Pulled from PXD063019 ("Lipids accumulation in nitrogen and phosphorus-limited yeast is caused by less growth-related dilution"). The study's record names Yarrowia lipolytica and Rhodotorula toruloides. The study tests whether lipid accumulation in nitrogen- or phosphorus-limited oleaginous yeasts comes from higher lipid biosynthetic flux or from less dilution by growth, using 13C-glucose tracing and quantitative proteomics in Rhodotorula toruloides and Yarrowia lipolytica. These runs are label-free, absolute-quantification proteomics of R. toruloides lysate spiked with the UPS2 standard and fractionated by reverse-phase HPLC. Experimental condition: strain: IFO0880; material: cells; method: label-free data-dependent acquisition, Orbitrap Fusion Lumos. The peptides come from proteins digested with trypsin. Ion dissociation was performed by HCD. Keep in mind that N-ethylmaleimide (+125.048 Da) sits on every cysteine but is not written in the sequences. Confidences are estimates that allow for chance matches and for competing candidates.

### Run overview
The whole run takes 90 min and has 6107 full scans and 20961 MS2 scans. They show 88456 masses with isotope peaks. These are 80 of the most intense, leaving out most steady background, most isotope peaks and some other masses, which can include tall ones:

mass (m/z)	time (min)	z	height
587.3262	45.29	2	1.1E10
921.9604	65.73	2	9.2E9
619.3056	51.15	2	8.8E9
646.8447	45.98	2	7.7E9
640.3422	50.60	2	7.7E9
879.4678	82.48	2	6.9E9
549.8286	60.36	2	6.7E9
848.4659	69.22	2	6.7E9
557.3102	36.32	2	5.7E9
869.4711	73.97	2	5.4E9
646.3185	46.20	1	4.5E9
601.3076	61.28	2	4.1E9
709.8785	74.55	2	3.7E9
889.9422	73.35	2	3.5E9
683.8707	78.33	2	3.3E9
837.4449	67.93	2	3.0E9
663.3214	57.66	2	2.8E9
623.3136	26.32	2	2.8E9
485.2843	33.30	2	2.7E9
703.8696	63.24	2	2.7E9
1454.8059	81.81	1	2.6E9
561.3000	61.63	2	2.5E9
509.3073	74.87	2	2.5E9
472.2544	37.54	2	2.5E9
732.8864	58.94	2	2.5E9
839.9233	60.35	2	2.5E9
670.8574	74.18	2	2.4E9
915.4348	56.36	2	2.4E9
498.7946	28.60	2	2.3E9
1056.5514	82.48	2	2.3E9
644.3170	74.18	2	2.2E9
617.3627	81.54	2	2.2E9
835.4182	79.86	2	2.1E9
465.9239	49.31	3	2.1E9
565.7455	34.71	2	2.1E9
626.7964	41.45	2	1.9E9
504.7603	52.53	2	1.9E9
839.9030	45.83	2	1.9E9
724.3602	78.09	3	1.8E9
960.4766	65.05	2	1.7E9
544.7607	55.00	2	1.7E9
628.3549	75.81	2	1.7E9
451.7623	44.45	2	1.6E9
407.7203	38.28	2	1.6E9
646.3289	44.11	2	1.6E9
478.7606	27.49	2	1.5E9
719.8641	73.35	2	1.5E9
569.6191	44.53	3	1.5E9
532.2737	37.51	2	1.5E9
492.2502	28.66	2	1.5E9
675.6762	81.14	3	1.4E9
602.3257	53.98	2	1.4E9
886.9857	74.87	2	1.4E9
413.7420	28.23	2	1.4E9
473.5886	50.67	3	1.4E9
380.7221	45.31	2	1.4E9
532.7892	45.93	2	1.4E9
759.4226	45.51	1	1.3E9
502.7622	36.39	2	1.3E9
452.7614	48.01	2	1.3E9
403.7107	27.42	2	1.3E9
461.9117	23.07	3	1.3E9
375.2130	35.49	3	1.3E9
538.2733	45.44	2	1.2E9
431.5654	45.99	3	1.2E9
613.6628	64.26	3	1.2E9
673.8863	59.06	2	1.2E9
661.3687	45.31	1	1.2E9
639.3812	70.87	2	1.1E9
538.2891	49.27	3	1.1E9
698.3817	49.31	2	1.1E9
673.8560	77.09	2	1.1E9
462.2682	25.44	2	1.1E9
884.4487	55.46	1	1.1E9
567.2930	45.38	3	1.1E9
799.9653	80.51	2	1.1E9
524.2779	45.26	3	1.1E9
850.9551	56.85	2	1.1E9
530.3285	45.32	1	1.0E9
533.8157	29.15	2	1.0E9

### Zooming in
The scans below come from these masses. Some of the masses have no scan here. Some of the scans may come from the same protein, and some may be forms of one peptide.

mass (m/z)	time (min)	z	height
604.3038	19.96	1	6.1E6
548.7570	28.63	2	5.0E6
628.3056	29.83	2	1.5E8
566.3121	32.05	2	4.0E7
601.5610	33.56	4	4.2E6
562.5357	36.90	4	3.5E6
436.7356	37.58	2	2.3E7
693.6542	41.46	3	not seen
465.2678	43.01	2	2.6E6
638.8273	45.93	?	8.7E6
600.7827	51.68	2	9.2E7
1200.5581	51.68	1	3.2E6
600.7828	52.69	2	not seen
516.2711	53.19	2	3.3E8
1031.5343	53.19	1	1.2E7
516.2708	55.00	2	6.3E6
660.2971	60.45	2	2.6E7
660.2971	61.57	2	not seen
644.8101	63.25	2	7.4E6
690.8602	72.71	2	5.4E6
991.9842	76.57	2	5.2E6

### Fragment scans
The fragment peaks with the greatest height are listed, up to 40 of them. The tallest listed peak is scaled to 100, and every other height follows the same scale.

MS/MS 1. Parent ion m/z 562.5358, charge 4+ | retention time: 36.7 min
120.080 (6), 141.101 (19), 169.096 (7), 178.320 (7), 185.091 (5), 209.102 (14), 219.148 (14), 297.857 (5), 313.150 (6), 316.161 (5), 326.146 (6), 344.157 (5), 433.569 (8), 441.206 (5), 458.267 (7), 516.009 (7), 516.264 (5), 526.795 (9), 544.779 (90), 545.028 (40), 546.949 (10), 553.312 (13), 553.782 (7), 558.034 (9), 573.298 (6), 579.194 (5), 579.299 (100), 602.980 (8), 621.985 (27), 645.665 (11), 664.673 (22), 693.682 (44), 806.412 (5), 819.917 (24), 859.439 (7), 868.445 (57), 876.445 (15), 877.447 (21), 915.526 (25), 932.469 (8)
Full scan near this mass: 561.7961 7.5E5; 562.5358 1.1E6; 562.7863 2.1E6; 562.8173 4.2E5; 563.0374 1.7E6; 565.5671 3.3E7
Peak annotations: {"297.857": "y7^3", "433.569": "y10^3 +EYD", "819.917": "y13^2 +PQD", "546.949": "y13^3", "868.445": "y14^2 +P", "579.299": "y14^3", "602.980": "y15^3 +A", "932.469": "y16^2 +G", "621.985": "y16^3", "645.665": "y17^3 +A", "664.673": "y18^3 +G", "693.682": "y19^3 +S", "544.779": "y20^4 +P", "169.096": "b2 +AP", "313.150": "b4 +SG", "441.206": "b6 +AG", "859.439": "y14-H2O^2", "141.101": "a2", "558.034": "parent-H2O^4", "185.091": "PS internal", "545.028": "y20^4 13C"}
Candidates, best first:
1. APSGAGAPPQDEYDRLPPRPR (0.90)
Protein: Eukaryotic translation initiation factor 3 subunit E (FGENESH: predicted gene_5.312, A0A0K3CI66)

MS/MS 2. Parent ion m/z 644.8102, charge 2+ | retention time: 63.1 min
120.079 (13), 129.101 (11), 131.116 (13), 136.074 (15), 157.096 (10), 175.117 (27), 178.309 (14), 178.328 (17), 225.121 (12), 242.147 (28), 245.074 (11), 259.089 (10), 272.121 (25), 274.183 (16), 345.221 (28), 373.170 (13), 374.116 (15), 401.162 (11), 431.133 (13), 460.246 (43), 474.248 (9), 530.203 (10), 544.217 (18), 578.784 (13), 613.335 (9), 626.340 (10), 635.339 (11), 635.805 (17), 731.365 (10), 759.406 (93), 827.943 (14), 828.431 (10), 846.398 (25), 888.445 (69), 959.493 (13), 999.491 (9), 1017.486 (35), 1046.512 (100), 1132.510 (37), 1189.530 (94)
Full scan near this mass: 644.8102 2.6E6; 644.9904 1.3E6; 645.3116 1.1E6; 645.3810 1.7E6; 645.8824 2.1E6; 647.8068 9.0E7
Peak annotations: {"175.117": "y1 +R", "274.183": "y2 +V", "345.221": "y3 +A", "460.246": "y4 +D", "759.406": "y6 +LW", "888.445": "y7 +E", "1017.486": "y8 +E", "1132.510": "y9 +D", "1189.530": "y10 +G", "157.096": "b2 +VG", "272.121": "b3 +D", "401.162": "b4 +E", "530.203": "b5 +E", "129.101": "a2", "373.170": "a4", "635.805": "parent-H2O^2", "245.074": "DE internal", "259.089": "EE internal", "374.116": "DEE internal", "431.133": "GDEE internal"}
Candidates, best first:
1. VGDEELWDAVR (0.99)
Protein: BY PROTMAP: gi|647395577|emb|CDR37101.1| RHTO0S02e10792g1_1 [Rhodosporidium toruloides] (FGENESH: predicted gene_1.112, A0A0K3CAT2)

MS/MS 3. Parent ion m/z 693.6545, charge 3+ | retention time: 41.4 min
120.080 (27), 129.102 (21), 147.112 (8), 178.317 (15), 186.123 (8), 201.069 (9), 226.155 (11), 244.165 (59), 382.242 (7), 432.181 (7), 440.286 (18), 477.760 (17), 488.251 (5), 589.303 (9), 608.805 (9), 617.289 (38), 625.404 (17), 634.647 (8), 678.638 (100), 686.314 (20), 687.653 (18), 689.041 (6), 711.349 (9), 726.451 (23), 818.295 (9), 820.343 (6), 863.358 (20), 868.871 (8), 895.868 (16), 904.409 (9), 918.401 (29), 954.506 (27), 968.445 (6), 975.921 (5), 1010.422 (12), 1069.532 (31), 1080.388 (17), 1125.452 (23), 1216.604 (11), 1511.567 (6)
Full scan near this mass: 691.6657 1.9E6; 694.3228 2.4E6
Peak annotations: no ion series assigned
Candidates, best first: unknown

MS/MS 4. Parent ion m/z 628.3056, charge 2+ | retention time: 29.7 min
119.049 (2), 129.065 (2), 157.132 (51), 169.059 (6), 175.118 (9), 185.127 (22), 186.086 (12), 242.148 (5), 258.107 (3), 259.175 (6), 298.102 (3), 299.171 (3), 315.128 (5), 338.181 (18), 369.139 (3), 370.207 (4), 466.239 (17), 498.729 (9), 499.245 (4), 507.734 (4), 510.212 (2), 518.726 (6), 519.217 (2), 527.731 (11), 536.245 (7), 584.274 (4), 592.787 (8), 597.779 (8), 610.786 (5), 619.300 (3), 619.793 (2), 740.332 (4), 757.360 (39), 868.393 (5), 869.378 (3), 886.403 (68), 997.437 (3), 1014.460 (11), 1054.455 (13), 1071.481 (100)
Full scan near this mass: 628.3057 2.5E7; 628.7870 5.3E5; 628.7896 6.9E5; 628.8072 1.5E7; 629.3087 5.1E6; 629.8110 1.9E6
Peak annotations: {"175.118": "y1 +R", "338.181": "y2 +Y", "466.239": "y3 +Q", "757.360": "y5 +QY", "886.403": "y6 +E", "1014.460": "y7 +Q", "507.734": "y7^2", "1071.481": "y8 +G", "536.245": "y8^2", "592.787": "y9^2 +L", "185.127": "b2 +AL", "242.148": "b3 +G", "370.207": "b4 +Q", "499.245": "b5 +E", "740.332": "y5-NH3", "868.393": "y6-H2O", "869.378": "y6-NH3", "997.437": "y7-NH3", "498.729": "y7-H2O^2", "1054.455": "y8-NH3", "527.731": "y8-NH3^2", "584.274": "y9-NH3^2", "157.132": "a2", "619.300": "parent-H2O^2", "619.793": "parent-NH3^2", "186.086": "GQ internal", "258.107": "QE internal", "299.171": "LGQ internal", "315.128": "GQE internal"}
Candidates, best first:
1. ALGQEQYQYR (0.60)
2. AIGQEQYQYR (0.35)
Protein: Eukaryotic translation initiation factor 3 subunit E (FGENESH: predicted gene_5.312, A0A0K3CI66)

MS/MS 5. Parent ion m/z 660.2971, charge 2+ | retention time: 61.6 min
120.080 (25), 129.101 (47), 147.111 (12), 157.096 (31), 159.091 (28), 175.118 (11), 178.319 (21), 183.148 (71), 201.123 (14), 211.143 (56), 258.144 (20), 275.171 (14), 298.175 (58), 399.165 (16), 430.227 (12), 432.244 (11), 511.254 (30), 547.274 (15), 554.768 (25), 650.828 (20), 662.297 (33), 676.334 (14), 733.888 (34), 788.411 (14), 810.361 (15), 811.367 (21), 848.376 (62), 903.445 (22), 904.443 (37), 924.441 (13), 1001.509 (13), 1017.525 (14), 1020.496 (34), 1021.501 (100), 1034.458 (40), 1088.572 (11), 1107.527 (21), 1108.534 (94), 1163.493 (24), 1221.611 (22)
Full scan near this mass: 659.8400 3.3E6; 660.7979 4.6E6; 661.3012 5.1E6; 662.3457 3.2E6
Peak annotations: {"147.111": "y1 +K", "432.244": "y4 +GVE", "547.274": "y5 +D", "662.297": "y6 +D", "848.376": "y7 +W", "1034.458": "y8 +W", "1163.493": "y9 +E", "157.096": "b2 +GV", "129.101": "a2", "258.144": "a3", "159.091": "W immonium"}
Candidates, best first:
1. GVEWWDDGVEK (0.99)
Protein: tRNA (guanine(9)-N1)-methyltransferase (FGENESH: predicted gene_2.659, A0A0K3C7F0)

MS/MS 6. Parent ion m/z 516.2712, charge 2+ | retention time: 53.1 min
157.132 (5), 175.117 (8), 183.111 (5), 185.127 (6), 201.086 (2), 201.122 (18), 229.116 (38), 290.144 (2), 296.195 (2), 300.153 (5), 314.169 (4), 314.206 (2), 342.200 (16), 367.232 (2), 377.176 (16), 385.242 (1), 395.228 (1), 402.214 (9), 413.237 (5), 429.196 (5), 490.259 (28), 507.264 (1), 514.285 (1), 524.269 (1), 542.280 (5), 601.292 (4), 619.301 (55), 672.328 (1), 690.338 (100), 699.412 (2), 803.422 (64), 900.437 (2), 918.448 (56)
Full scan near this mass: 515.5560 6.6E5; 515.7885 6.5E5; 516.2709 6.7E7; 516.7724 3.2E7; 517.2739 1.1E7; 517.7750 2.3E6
Peak annotations: {"175.117": "y1 +R", "290.144": "y2 +D", "377.176": "y3 +S", "490.259": "y4 +L", "619.301": "y5 +E", "690.338": "y6 +A", "803.422": "y7 +I", "402.214": "y7^2", "918.448": "y8 +D", "229.116": "b2 +ID", "342.200": "b3 +I", "413.237": "b4 +A", "542.280": "b5 +E", "601.292": "y5-H2O", "672.328": "y6-H2O", "900.437": "y8-H2O", "395.228": "b4-H2O", "524.269": "b5-H2O", "201.122": "a2", "314.206": "a3", "385.242": "a4", "514.285": "a5", "507.264": "parent-H2O^2", "157.132": "IA-CO internal", "185.127": "IA internal", "201.086": "AE internal", "300.153": "DIA internal", "314.169": "IAE internal", "429.196": "DIAE internal"}
Candidates, best first:
1. IDIAELSDR (0.99)
Protein: Eukaryotic translation initiation factor 3 subunit E (FGENESH: predicted gene_5.312, A0A0K3CI66)

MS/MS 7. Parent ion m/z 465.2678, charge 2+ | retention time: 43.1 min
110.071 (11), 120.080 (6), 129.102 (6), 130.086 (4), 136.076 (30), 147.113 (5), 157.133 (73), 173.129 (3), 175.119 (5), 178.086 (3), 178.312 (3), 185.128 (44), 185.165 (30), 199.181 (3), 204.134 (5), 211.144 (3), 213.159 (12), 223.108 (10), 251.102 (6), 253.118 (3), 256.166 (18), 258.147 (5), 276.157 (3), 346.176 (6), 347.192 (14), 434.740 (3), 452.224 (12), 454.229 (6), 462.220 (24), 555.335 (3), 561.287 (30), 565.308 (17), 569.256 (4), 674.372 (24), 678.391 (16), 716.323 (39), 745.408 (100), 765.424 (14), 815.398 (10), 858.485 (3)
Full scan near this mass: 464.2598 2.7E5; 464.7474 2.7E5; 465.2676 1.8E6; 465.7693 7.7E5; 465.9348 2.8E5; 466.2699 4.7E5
Peak annotations: {"147.113": "y1 +K", "276.157": "y2 +E", "347.192": "y3 +A", "462.220": "y4 +N[+0.9840]", "561.287": "y5 +V", "674.372": "y6 +L", "745.408": "y7 +A", "858.485": "y8 +L", "185.128": "b2 +AL", "256.166": "b3 +A", "129.102": "y1-H2O", "130.086": "y1-NH3", "258.147": "y2-H2O", "157.133": "a2", "185.165": "LV-CO internal", "213.159": "LV internal"}
Candidates, best first:
1. ALALVN[+0.9840]AEK (0.99)
Protein: RHTO0S09e03114g1_1 (RHTO0S_09e03114g, A0A061BBQ2)

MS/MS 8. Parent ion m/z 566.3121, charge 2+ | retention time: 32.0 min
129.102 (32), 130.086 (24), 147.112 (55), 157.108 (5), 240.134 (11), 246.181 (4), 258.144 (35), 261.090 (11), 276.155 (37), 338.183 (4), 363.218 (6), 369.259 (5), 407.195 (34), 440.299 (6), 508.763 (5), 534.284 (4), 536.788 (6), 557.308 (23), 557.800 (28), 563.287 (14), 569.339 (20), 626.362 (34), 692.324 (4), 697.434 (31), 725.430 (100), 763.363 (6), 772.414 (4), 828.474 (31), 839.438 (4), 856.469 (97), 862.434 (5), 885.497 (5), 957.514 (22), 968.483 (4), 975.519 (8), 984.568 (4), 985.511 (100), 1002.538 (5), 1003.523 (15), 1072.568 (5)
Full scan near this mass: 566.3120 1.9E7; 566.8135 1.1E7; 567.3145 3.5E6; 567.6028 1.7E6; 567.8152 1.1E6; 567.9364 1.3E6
Peak annotations: {"147.112": "y1 +K", "276.155": "y2 +E", "407.195": "y3 +M", "563.287": "y5 +GV", "692.324": "y6 +E", "763.363": "y7 +A", "862.434": "y8 +V", "975.519": "y9 +L", "369.259": "b3 +RLV", "440.299": "b4 +A", "569.339": "b5 +E", "626.362": "b6 +G", "725.430": "b7 +V", "363.218": "b7^2", "856.469": "b8 +M", "985.511": "b9 +E", "129.102": "y1-H2O", "130.086": "y1-NH3", "258.144": "y2-H2O", "957.514": "y9-H2O", "839.438": "b8-NH3", "968.483": "b9-NH3", "697.434": "a7", "828.474": "a8", "557.308": "parent-H2O^2", "557.800": "parent-NH3^2", "261.090": "ME internal"}
Candidates, best first:
1. RLVAEGVMEK (0.99)
Protein: tRNA (guanine(9)-N1)-methyltransferase (FGENESH: predicted gene_2.659, A0A0K3C7F0)

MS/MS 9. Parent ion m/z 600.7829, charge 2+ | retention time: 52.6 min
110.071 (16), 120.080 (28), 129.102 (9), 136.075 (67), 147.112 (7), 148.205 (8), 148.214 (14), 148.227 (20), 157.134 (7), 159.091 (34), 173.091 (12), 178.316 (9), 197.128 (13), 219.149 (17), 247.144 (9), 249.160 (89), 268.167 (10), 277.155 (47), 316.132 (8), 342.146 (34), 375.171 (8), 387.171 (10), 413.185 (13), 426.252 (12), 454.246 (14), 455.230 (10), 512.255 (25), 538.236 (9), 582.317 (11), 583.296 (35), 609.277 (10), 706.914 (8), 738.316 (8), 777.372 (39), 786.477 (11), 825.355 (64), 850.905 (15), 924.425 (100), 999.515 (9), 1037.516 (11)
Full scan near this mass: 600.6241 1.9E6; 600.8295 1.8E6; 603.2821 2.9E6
Peak annotations: {"147.112": "y1 +K", "375.171": "y2 +C", "538.236": "y3 +Y", "609.277": "y4 +A", "738.316": "y5 +E", "825.355": "y6 +S", "413.185": "y6^2", "924.425": "y7 +V", "1037.516": "y8 +L", "277.155": "b2 +YL", "129.102": "y1-H2O", "249.160": "a2", "136.075": "Y immonium"}
Candidates, best first:
1. YLVSEAYCK (0.99)
Protein: Eukaryotic translation initiation factor 3 subunit E (FGENESH: predicted gene_5.312, A0A0K3CI66)

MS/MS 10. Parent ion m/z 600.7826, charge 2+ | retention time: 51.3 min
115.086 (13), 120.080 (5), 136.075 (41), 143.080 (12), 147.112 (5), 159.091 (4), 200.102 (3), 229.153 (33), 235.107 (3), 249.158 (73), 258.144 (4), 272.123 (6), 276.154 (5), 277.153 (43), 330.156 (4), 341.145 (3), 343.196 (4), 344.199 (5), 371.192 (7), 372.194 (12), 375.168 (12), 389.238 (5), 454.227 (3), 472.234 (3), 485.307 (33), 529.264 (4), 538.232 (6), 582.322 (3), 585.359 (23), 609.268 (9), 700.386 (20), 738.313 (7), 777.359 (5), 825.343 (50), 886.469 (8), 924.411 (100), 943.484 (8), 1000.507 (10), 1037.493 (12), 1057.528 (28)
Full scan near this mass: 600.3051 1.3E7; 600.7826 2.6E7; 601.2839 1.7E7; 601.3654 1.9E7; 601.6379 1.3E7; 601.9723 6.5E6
Same precursor as scan 9. The peaks in common include scan 9's y1, y2, y3, y4, y5, y6, y7 and y8.
Peak annotations: {"147.112": "y1 +K", "375.168": "y2 +C", "538.232": "y3 +Y", "609.268": "y4 +A", "738.313": "y5 +E", "825.343": "y6 +S", "924.411": "y7 +V", "1037.493": "y8 +L", "277.153": "b2 +YL", "249.158": "a2", "235.107": "AY internal", "136.075": "Y immonium"}
Candidates, best first:
1. YLVSEAYCK (0.99)
Protein: Eukaryotic translation initiation factor 3 subunit E (FGENESH: predicted gene_5.312, A0A0K3CI66)

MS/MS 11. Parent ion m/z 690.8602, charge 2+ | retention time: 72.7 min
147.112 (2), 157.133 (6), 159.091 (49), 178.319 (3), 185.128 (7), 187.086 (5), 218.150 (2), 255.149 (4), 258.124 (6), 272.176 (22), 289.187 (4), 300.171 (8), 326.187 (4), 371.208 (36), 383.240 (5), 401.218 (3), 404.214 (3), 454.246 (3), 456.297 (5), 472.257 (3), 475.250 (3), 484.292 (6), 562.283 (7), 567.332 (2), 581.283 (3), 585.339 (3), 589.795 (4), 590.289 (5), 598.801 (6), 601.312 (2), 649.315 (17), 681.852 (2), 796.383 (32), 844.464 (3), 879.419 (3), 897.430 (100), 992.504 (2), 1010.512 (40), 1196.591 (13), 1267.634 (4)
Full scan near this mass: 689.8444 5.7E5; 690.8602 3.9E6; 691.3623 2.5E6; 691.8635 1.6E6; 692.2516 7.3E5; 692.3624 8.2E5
Peak annotations: {"147.112": "y1 +K", "218.150": "y2 +A", "289.187": "y3 +A", "404.214": "y4 +D", "475.250": "y5 +A", "562.283": "y6 +S", "649.315": "y7 +S", "796.383": "y8 +F", "897.430": "y9 +T", "1010.512": "y10 +I", "1196.591": "y11 +W", "598.801": "y11^2", "1267.634": "y12 +A", "185.128": "b2 +LA", "371.208": "b3 +W", "484.292": "b4 +I", "585.339": "b5 +T", "879.419": "y9-H2O", "992.504": "y10-H2O", "589.795": "y11-H2O^2", "590.289": "y11-NH3^2", "567.332": "b5-H2O", "157.133": "a2", "456.297": "a4", "681.852": "parent-H2O^2", "258.124": "AW internal", "272.176": "WI-CO internal", "300.171": "WI internal", "401.218": "WIT internal", "472.257": "AWIT internal", "159.091": "W immonium"}
Candidates, best first:
1. LAWITFSSADAAK (0.99)
Protein: Eukaryotic translation initiation factor 3 subunit E (FGENESH: predicted gene_5.312, A0A0K3CI66)

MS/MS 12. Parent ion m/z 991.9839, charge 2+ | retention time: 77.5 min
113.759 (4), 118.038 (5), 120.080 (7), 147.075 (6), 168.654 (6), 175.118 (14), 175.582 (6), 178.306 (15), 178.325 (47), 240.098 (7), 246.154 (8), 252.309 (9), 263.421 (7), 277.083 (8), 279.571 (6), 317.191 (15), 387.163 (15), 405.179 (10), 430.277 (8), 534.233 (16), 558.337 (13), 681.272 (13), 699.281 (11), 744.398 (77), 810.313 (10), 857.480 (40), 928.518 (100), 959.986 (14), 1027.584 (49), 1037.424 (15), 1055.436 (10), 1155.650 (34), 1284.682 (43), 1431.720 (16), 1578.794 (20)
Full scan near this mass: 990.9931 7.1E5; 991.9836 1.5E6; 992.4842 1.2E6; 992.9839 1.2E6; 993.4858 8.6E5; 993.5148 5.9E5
Peak annotations: {"175.118": "y1 +R", "246.154": "y2 +A", "317.191": "y3 +A", "430.277": "y4 +L", "558.337": "y5 +Q", "744.398": "y7 +GE", "857.480": "y8 +L", "928.518": "y9 +A", "1027.584": "y10 +V", "1155.650": "y11 +Q", "1284.682": "y12 +E", "1431.720": "y13 +M[+15.9949]", "1578.794": "y14 +F", "405.179": "b3 +EQF", "699.281": "b5 +FM[+15.9949]", "1055.436": "b8 +EQV", "240.098": "b2-H2O", "387.163": "b3-H2O", "534.233": "b4-H2O", "681.272": "b5-H2O", "810.313": "b6-H2O", "1037.424": "b8-H2O", "959.986": "parent-CH4SO^2", "277.083": "M[+15.9949]E internal", "120.080": "F immonium"}
Candidates, best first:
1. EQFFM[+15.9949]EQVALGEQLAAR (0.99)
Protein: RHTO0S09e03114g1_1 (RHTO0S_09e03114g, A0A061BBQ2)

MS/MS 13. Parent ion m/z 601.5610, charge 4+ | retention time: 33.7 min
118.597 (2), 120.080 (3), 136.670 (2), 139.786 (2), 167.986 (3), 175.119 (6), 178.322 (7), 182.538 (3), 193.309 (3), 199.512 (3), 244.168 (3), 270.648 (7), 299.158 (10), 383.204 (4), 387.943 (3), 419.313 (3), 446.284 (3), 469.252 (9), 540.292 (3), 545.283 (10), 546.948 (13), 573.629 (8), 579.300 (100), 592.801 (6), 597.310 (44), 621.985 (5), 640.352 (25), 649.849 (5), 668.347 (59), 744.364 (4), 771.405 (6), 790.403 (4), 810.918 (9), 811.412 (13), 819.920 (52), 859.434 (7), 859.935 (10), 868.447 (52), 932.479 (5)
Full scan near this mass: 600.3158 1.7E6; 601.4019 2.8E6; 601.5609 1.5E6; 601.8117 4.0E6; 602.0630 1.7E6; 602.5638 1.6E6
Compared with scan 1, the neutral mass is about 156.10 Da heavier. Shared peaks include scan 1's y13^2, y13^3, y14^2, y14^3, y16^2 and y16^3. Shifted by that mass: that scan's b4 to 469.252 (b5 here), b6 to 597.310 (b7 here).
Peak annotations: {"175.119": "y1 +R", "446.284": "y7^2", "649.849": "y10^2 +EYD", "819.920": "y13^2 +PQD", "546.948": "y13^3", "868.447": "y14^2 +P", "579.300": "y14^3", "932.479": "y16^2 +GA", "621.985": "y16^3", "469.252": "b5", "540.292": "b6 +A", "270.648": "b6^2", "597.310": "b7 +G", "299.158": "b7^2", "668.347": "b8 +A", "383.204": "b9^2 +P", "810.918": "y13-H2O^2", "811.412": "y13-NH3^2", "859.434": "y14-H2O^2", "859.935": "y14-NH3^2", "640.352": "a8"}
Candidates, best first:
1. RAPSGAGAPPQDEYDRLPPRPR (0.90)
Protein: Eukaryotic translation initiation factor 3 subunit E (FGENESH: predicted gene_5.312, A0A0K3CI66)

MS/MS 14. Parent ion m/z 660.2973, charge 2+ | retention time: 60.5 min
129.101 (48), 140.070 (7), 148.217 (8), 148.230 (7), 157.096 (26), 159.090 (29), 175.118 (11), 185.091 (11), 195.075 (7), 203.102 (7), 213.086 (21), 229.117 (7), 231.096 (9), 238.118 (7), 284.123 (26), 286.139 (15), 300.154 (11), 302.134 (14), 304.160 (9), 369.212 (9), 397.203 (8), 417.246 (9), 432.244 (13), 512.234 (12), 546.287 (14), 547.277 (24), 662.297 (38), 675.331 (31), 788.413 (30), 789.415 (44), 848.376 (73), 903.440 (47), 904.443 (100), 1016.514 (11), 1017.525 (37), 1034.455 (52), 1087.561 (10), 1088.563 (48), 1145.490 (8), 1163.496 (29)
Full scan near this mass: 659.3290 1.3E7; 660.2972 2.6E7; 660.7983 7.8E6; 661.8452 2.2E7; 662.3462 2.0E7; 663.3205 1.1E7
Same precursor as scan 5. The peaks in common include that scan's b2, y4, y6, y7, y8 and y9.
Peak annotations: {"432.244": "y4", "662.297": "y6 +DD", "848.376": "y7 +W", "1034.455": "y8 +W", "1163.496": "y9 +E", "157.096": "b2 +GV", "286.139": "b3 +E", "1145.490": "y9-H2O", "129.101": "a2", "159.090": "W immonium"}
Candidates, best first:
1. GVEWWDDGVEK (0.99)
Protein: tRNA (guanine(9)-N1)-methyltransferase (FGENESH: predicted gene_2.659, A0A0K3C7F0)
Probable co-eluting peptide: ETALDLEEIER (2+), giving y1 175.118, b2 231.096, b3 302.134, y2 304.160, y3 417.246, y4 546.287, y5 675.331, y6 788.413, y7 903.440, y9 1087.561

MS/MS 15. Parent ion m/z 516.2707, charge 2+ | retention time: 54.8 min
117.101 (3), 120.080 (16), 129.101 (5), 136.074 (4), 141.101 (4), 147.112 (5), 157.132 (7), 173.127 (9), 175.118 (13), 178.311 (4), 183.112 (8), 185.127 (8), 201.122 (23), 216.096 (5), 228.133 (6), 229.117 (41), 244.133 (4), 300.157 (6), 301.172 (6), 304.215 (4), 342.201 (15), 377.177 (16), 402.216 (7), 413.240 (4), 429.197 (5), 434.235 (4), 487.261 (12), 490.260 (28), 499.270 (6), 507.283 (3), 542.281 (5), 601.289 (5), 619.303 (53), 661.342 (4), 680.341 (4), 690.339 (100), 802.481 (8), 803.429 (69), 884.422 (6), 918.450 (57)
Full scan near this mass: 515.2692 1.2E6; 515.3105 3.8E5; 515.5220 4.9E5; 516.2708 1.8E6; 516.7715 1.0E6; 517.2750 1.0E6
Same precursor as scan 6, but 2 min later. Recurring here: that scan's y1, y3, y4, y5, y6, y7, y7^2 and y8.
Peak annotations: {"175.118": "y1 +R", "377.177": "y3 +SD", "490.260": "y4 +L", "619.303": "y5 +E", "690.339": "y6 +A", "803.429": "y7 +I", "402.216": "y7^2", "918.450": "y8 +D", "229.117": "b2 +ID", "342.201": "b3 +I", "413.240": "b4 +A", "542.281": "b5 +E", "601.289": "y5-H2O", "201.122": "a2", "157.132": "IA-CO internal", "185.127": "IA internal", "300.157": "DIA internal", "429.197": "DIAE internal"}
Candidates, best first:
1. IDIAELSDR (0.99)
Protein: Eukaryotic translation initiation factor 3 subunit E (FGENESH: predicted gene_5.312, A0A0K3CI66)

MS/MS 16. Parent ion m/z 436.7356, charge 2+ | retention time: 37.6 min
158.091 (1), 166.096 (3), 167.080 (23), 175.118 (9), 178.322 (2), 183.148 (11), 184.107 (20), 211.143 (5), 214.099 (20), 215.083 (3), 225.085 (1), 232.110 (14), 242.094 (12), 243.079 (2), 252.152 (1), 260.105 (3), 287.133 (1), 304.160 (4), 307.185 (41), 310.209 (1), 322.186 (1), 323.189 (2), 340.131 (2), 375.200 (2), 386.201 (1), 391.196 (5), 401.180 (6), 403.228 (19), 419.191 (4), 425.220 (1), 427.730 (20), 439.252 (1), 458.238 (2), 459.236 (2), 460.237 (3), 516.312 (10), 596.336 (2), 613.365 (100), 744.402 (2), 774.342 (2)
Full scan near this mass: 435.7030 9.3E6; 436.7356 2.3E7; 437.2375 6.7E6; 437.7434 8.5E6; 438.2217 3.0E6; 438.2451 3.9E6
Peak annotations: no ion series assigned
Candidates, best first: not identified

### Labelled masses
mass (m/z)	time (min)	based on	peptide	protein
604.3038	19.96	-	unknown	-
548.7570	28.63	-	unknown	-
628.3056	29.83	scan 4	ALGQEQYQYR (I or L uncertain)	Eukaryotic translation initiation factor 3 subunit E (A0A0K3CI66)
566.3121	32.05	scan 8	RLVAEGVMEK	tRNA (guanine(9)-N1)-methyltransferase (A0A0K3C7F0)
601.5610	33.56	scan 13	RAPSGAGAPPQDEYDRLPPRPR	Eukaryotic translation initiation factor 3 subunit E (A0A0K3CI66)
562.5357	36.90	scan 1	APSGAGAPPQDEYDRLPPRPR	Eukaryotic translation initiation factor 3 subunit E (A0A0K3CI66)
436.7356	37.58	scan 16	unknown	-
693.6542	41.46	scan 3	unknown	-
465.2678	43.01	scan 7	ALALVN[+0.9840]AEK	RHTO0S09e03114g1_1 (A0A061BBQ2)
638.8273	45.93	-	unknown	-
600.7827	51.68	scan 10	YLVSEAYCK	Eukaryotic translation initiation factor 3 subunit E (A0A0K3CI66)
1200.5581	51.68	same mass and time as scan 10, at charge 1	YLVSEAYCK	Eukaryotic translation initiation factor 3 subunit E (A0A0K3CI66)
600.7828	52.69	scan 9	YLVSEAYCK	Eukaryotic translation initiation factor 3 subunit E (A0A0K3CI66)
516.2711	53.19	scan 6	IDIAELSDR	Eukaryotic translation initiation factor 3 subunit E (A0A0K3CI66)
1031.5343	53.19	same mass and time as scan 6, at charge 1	IDIAELSDR	Eukaryotic translation initiation factor 3 subunit E (A0A0K3CI66)
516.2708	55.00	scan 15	IDIAELSDR	Eukaryotic translation initiation factor 3 subunit E (A0A0K3CI66)
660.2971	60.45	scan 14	GVEWWDDGVEK	tRNA (guanine(9)-N1)-methyltransferase (A0A0K3C7F0)
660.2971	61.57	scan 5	GVEWWDDGVEK	tRNA (guanine(9)-N1)-methyltransferase (A0A0K3C7F0)
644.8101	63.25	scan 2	VGDEELWDAVR	BY PROTMAP: gi|647395577|emb|CDR37101.1| RHTO0S02e10792g1_1 [Rhodosporidium toruloides] (A0A0K3CAT2)
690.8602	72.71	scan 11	LAWITFSSADAAK	Eukaryotic translation initiation factor 3 subunit E (A0A0K3CI66)
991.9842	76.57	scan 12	EQFFM[+15.9949]EQVALGEQLAAR	RHTO0S09e03114g1_1 (A0A061BBQ2)

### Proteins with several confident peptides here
- Scans 1, 4, 6, 9, 10, 11, 13 and 15: 6 peptides of Eukaryotic translation initiation factor 3 subunit E (FGENESH: predicted gene_5.312, A0A0K3CI66). These scans cover residues 20-41, 378-390, 1097-1106, 1156-1164 and 1169-1177 of its 1306 residues.
- Scans 5, 8 and 14: 2 peptides of tRNA (guanine(9)-N1)-methyltransferase (FGENESH: predicted gene_2.659, A0A0K3C7F0). These scans cover residues 138-147 and 227-237 of its 499 residues.
- Scans 7 and 12: 2 peptides of RHTO0S09e03114g1_1 (RHTO0S_09e03114g, A0A061BBQ2). These scans cover residues 78-86 and 95-111 of its 271 residues.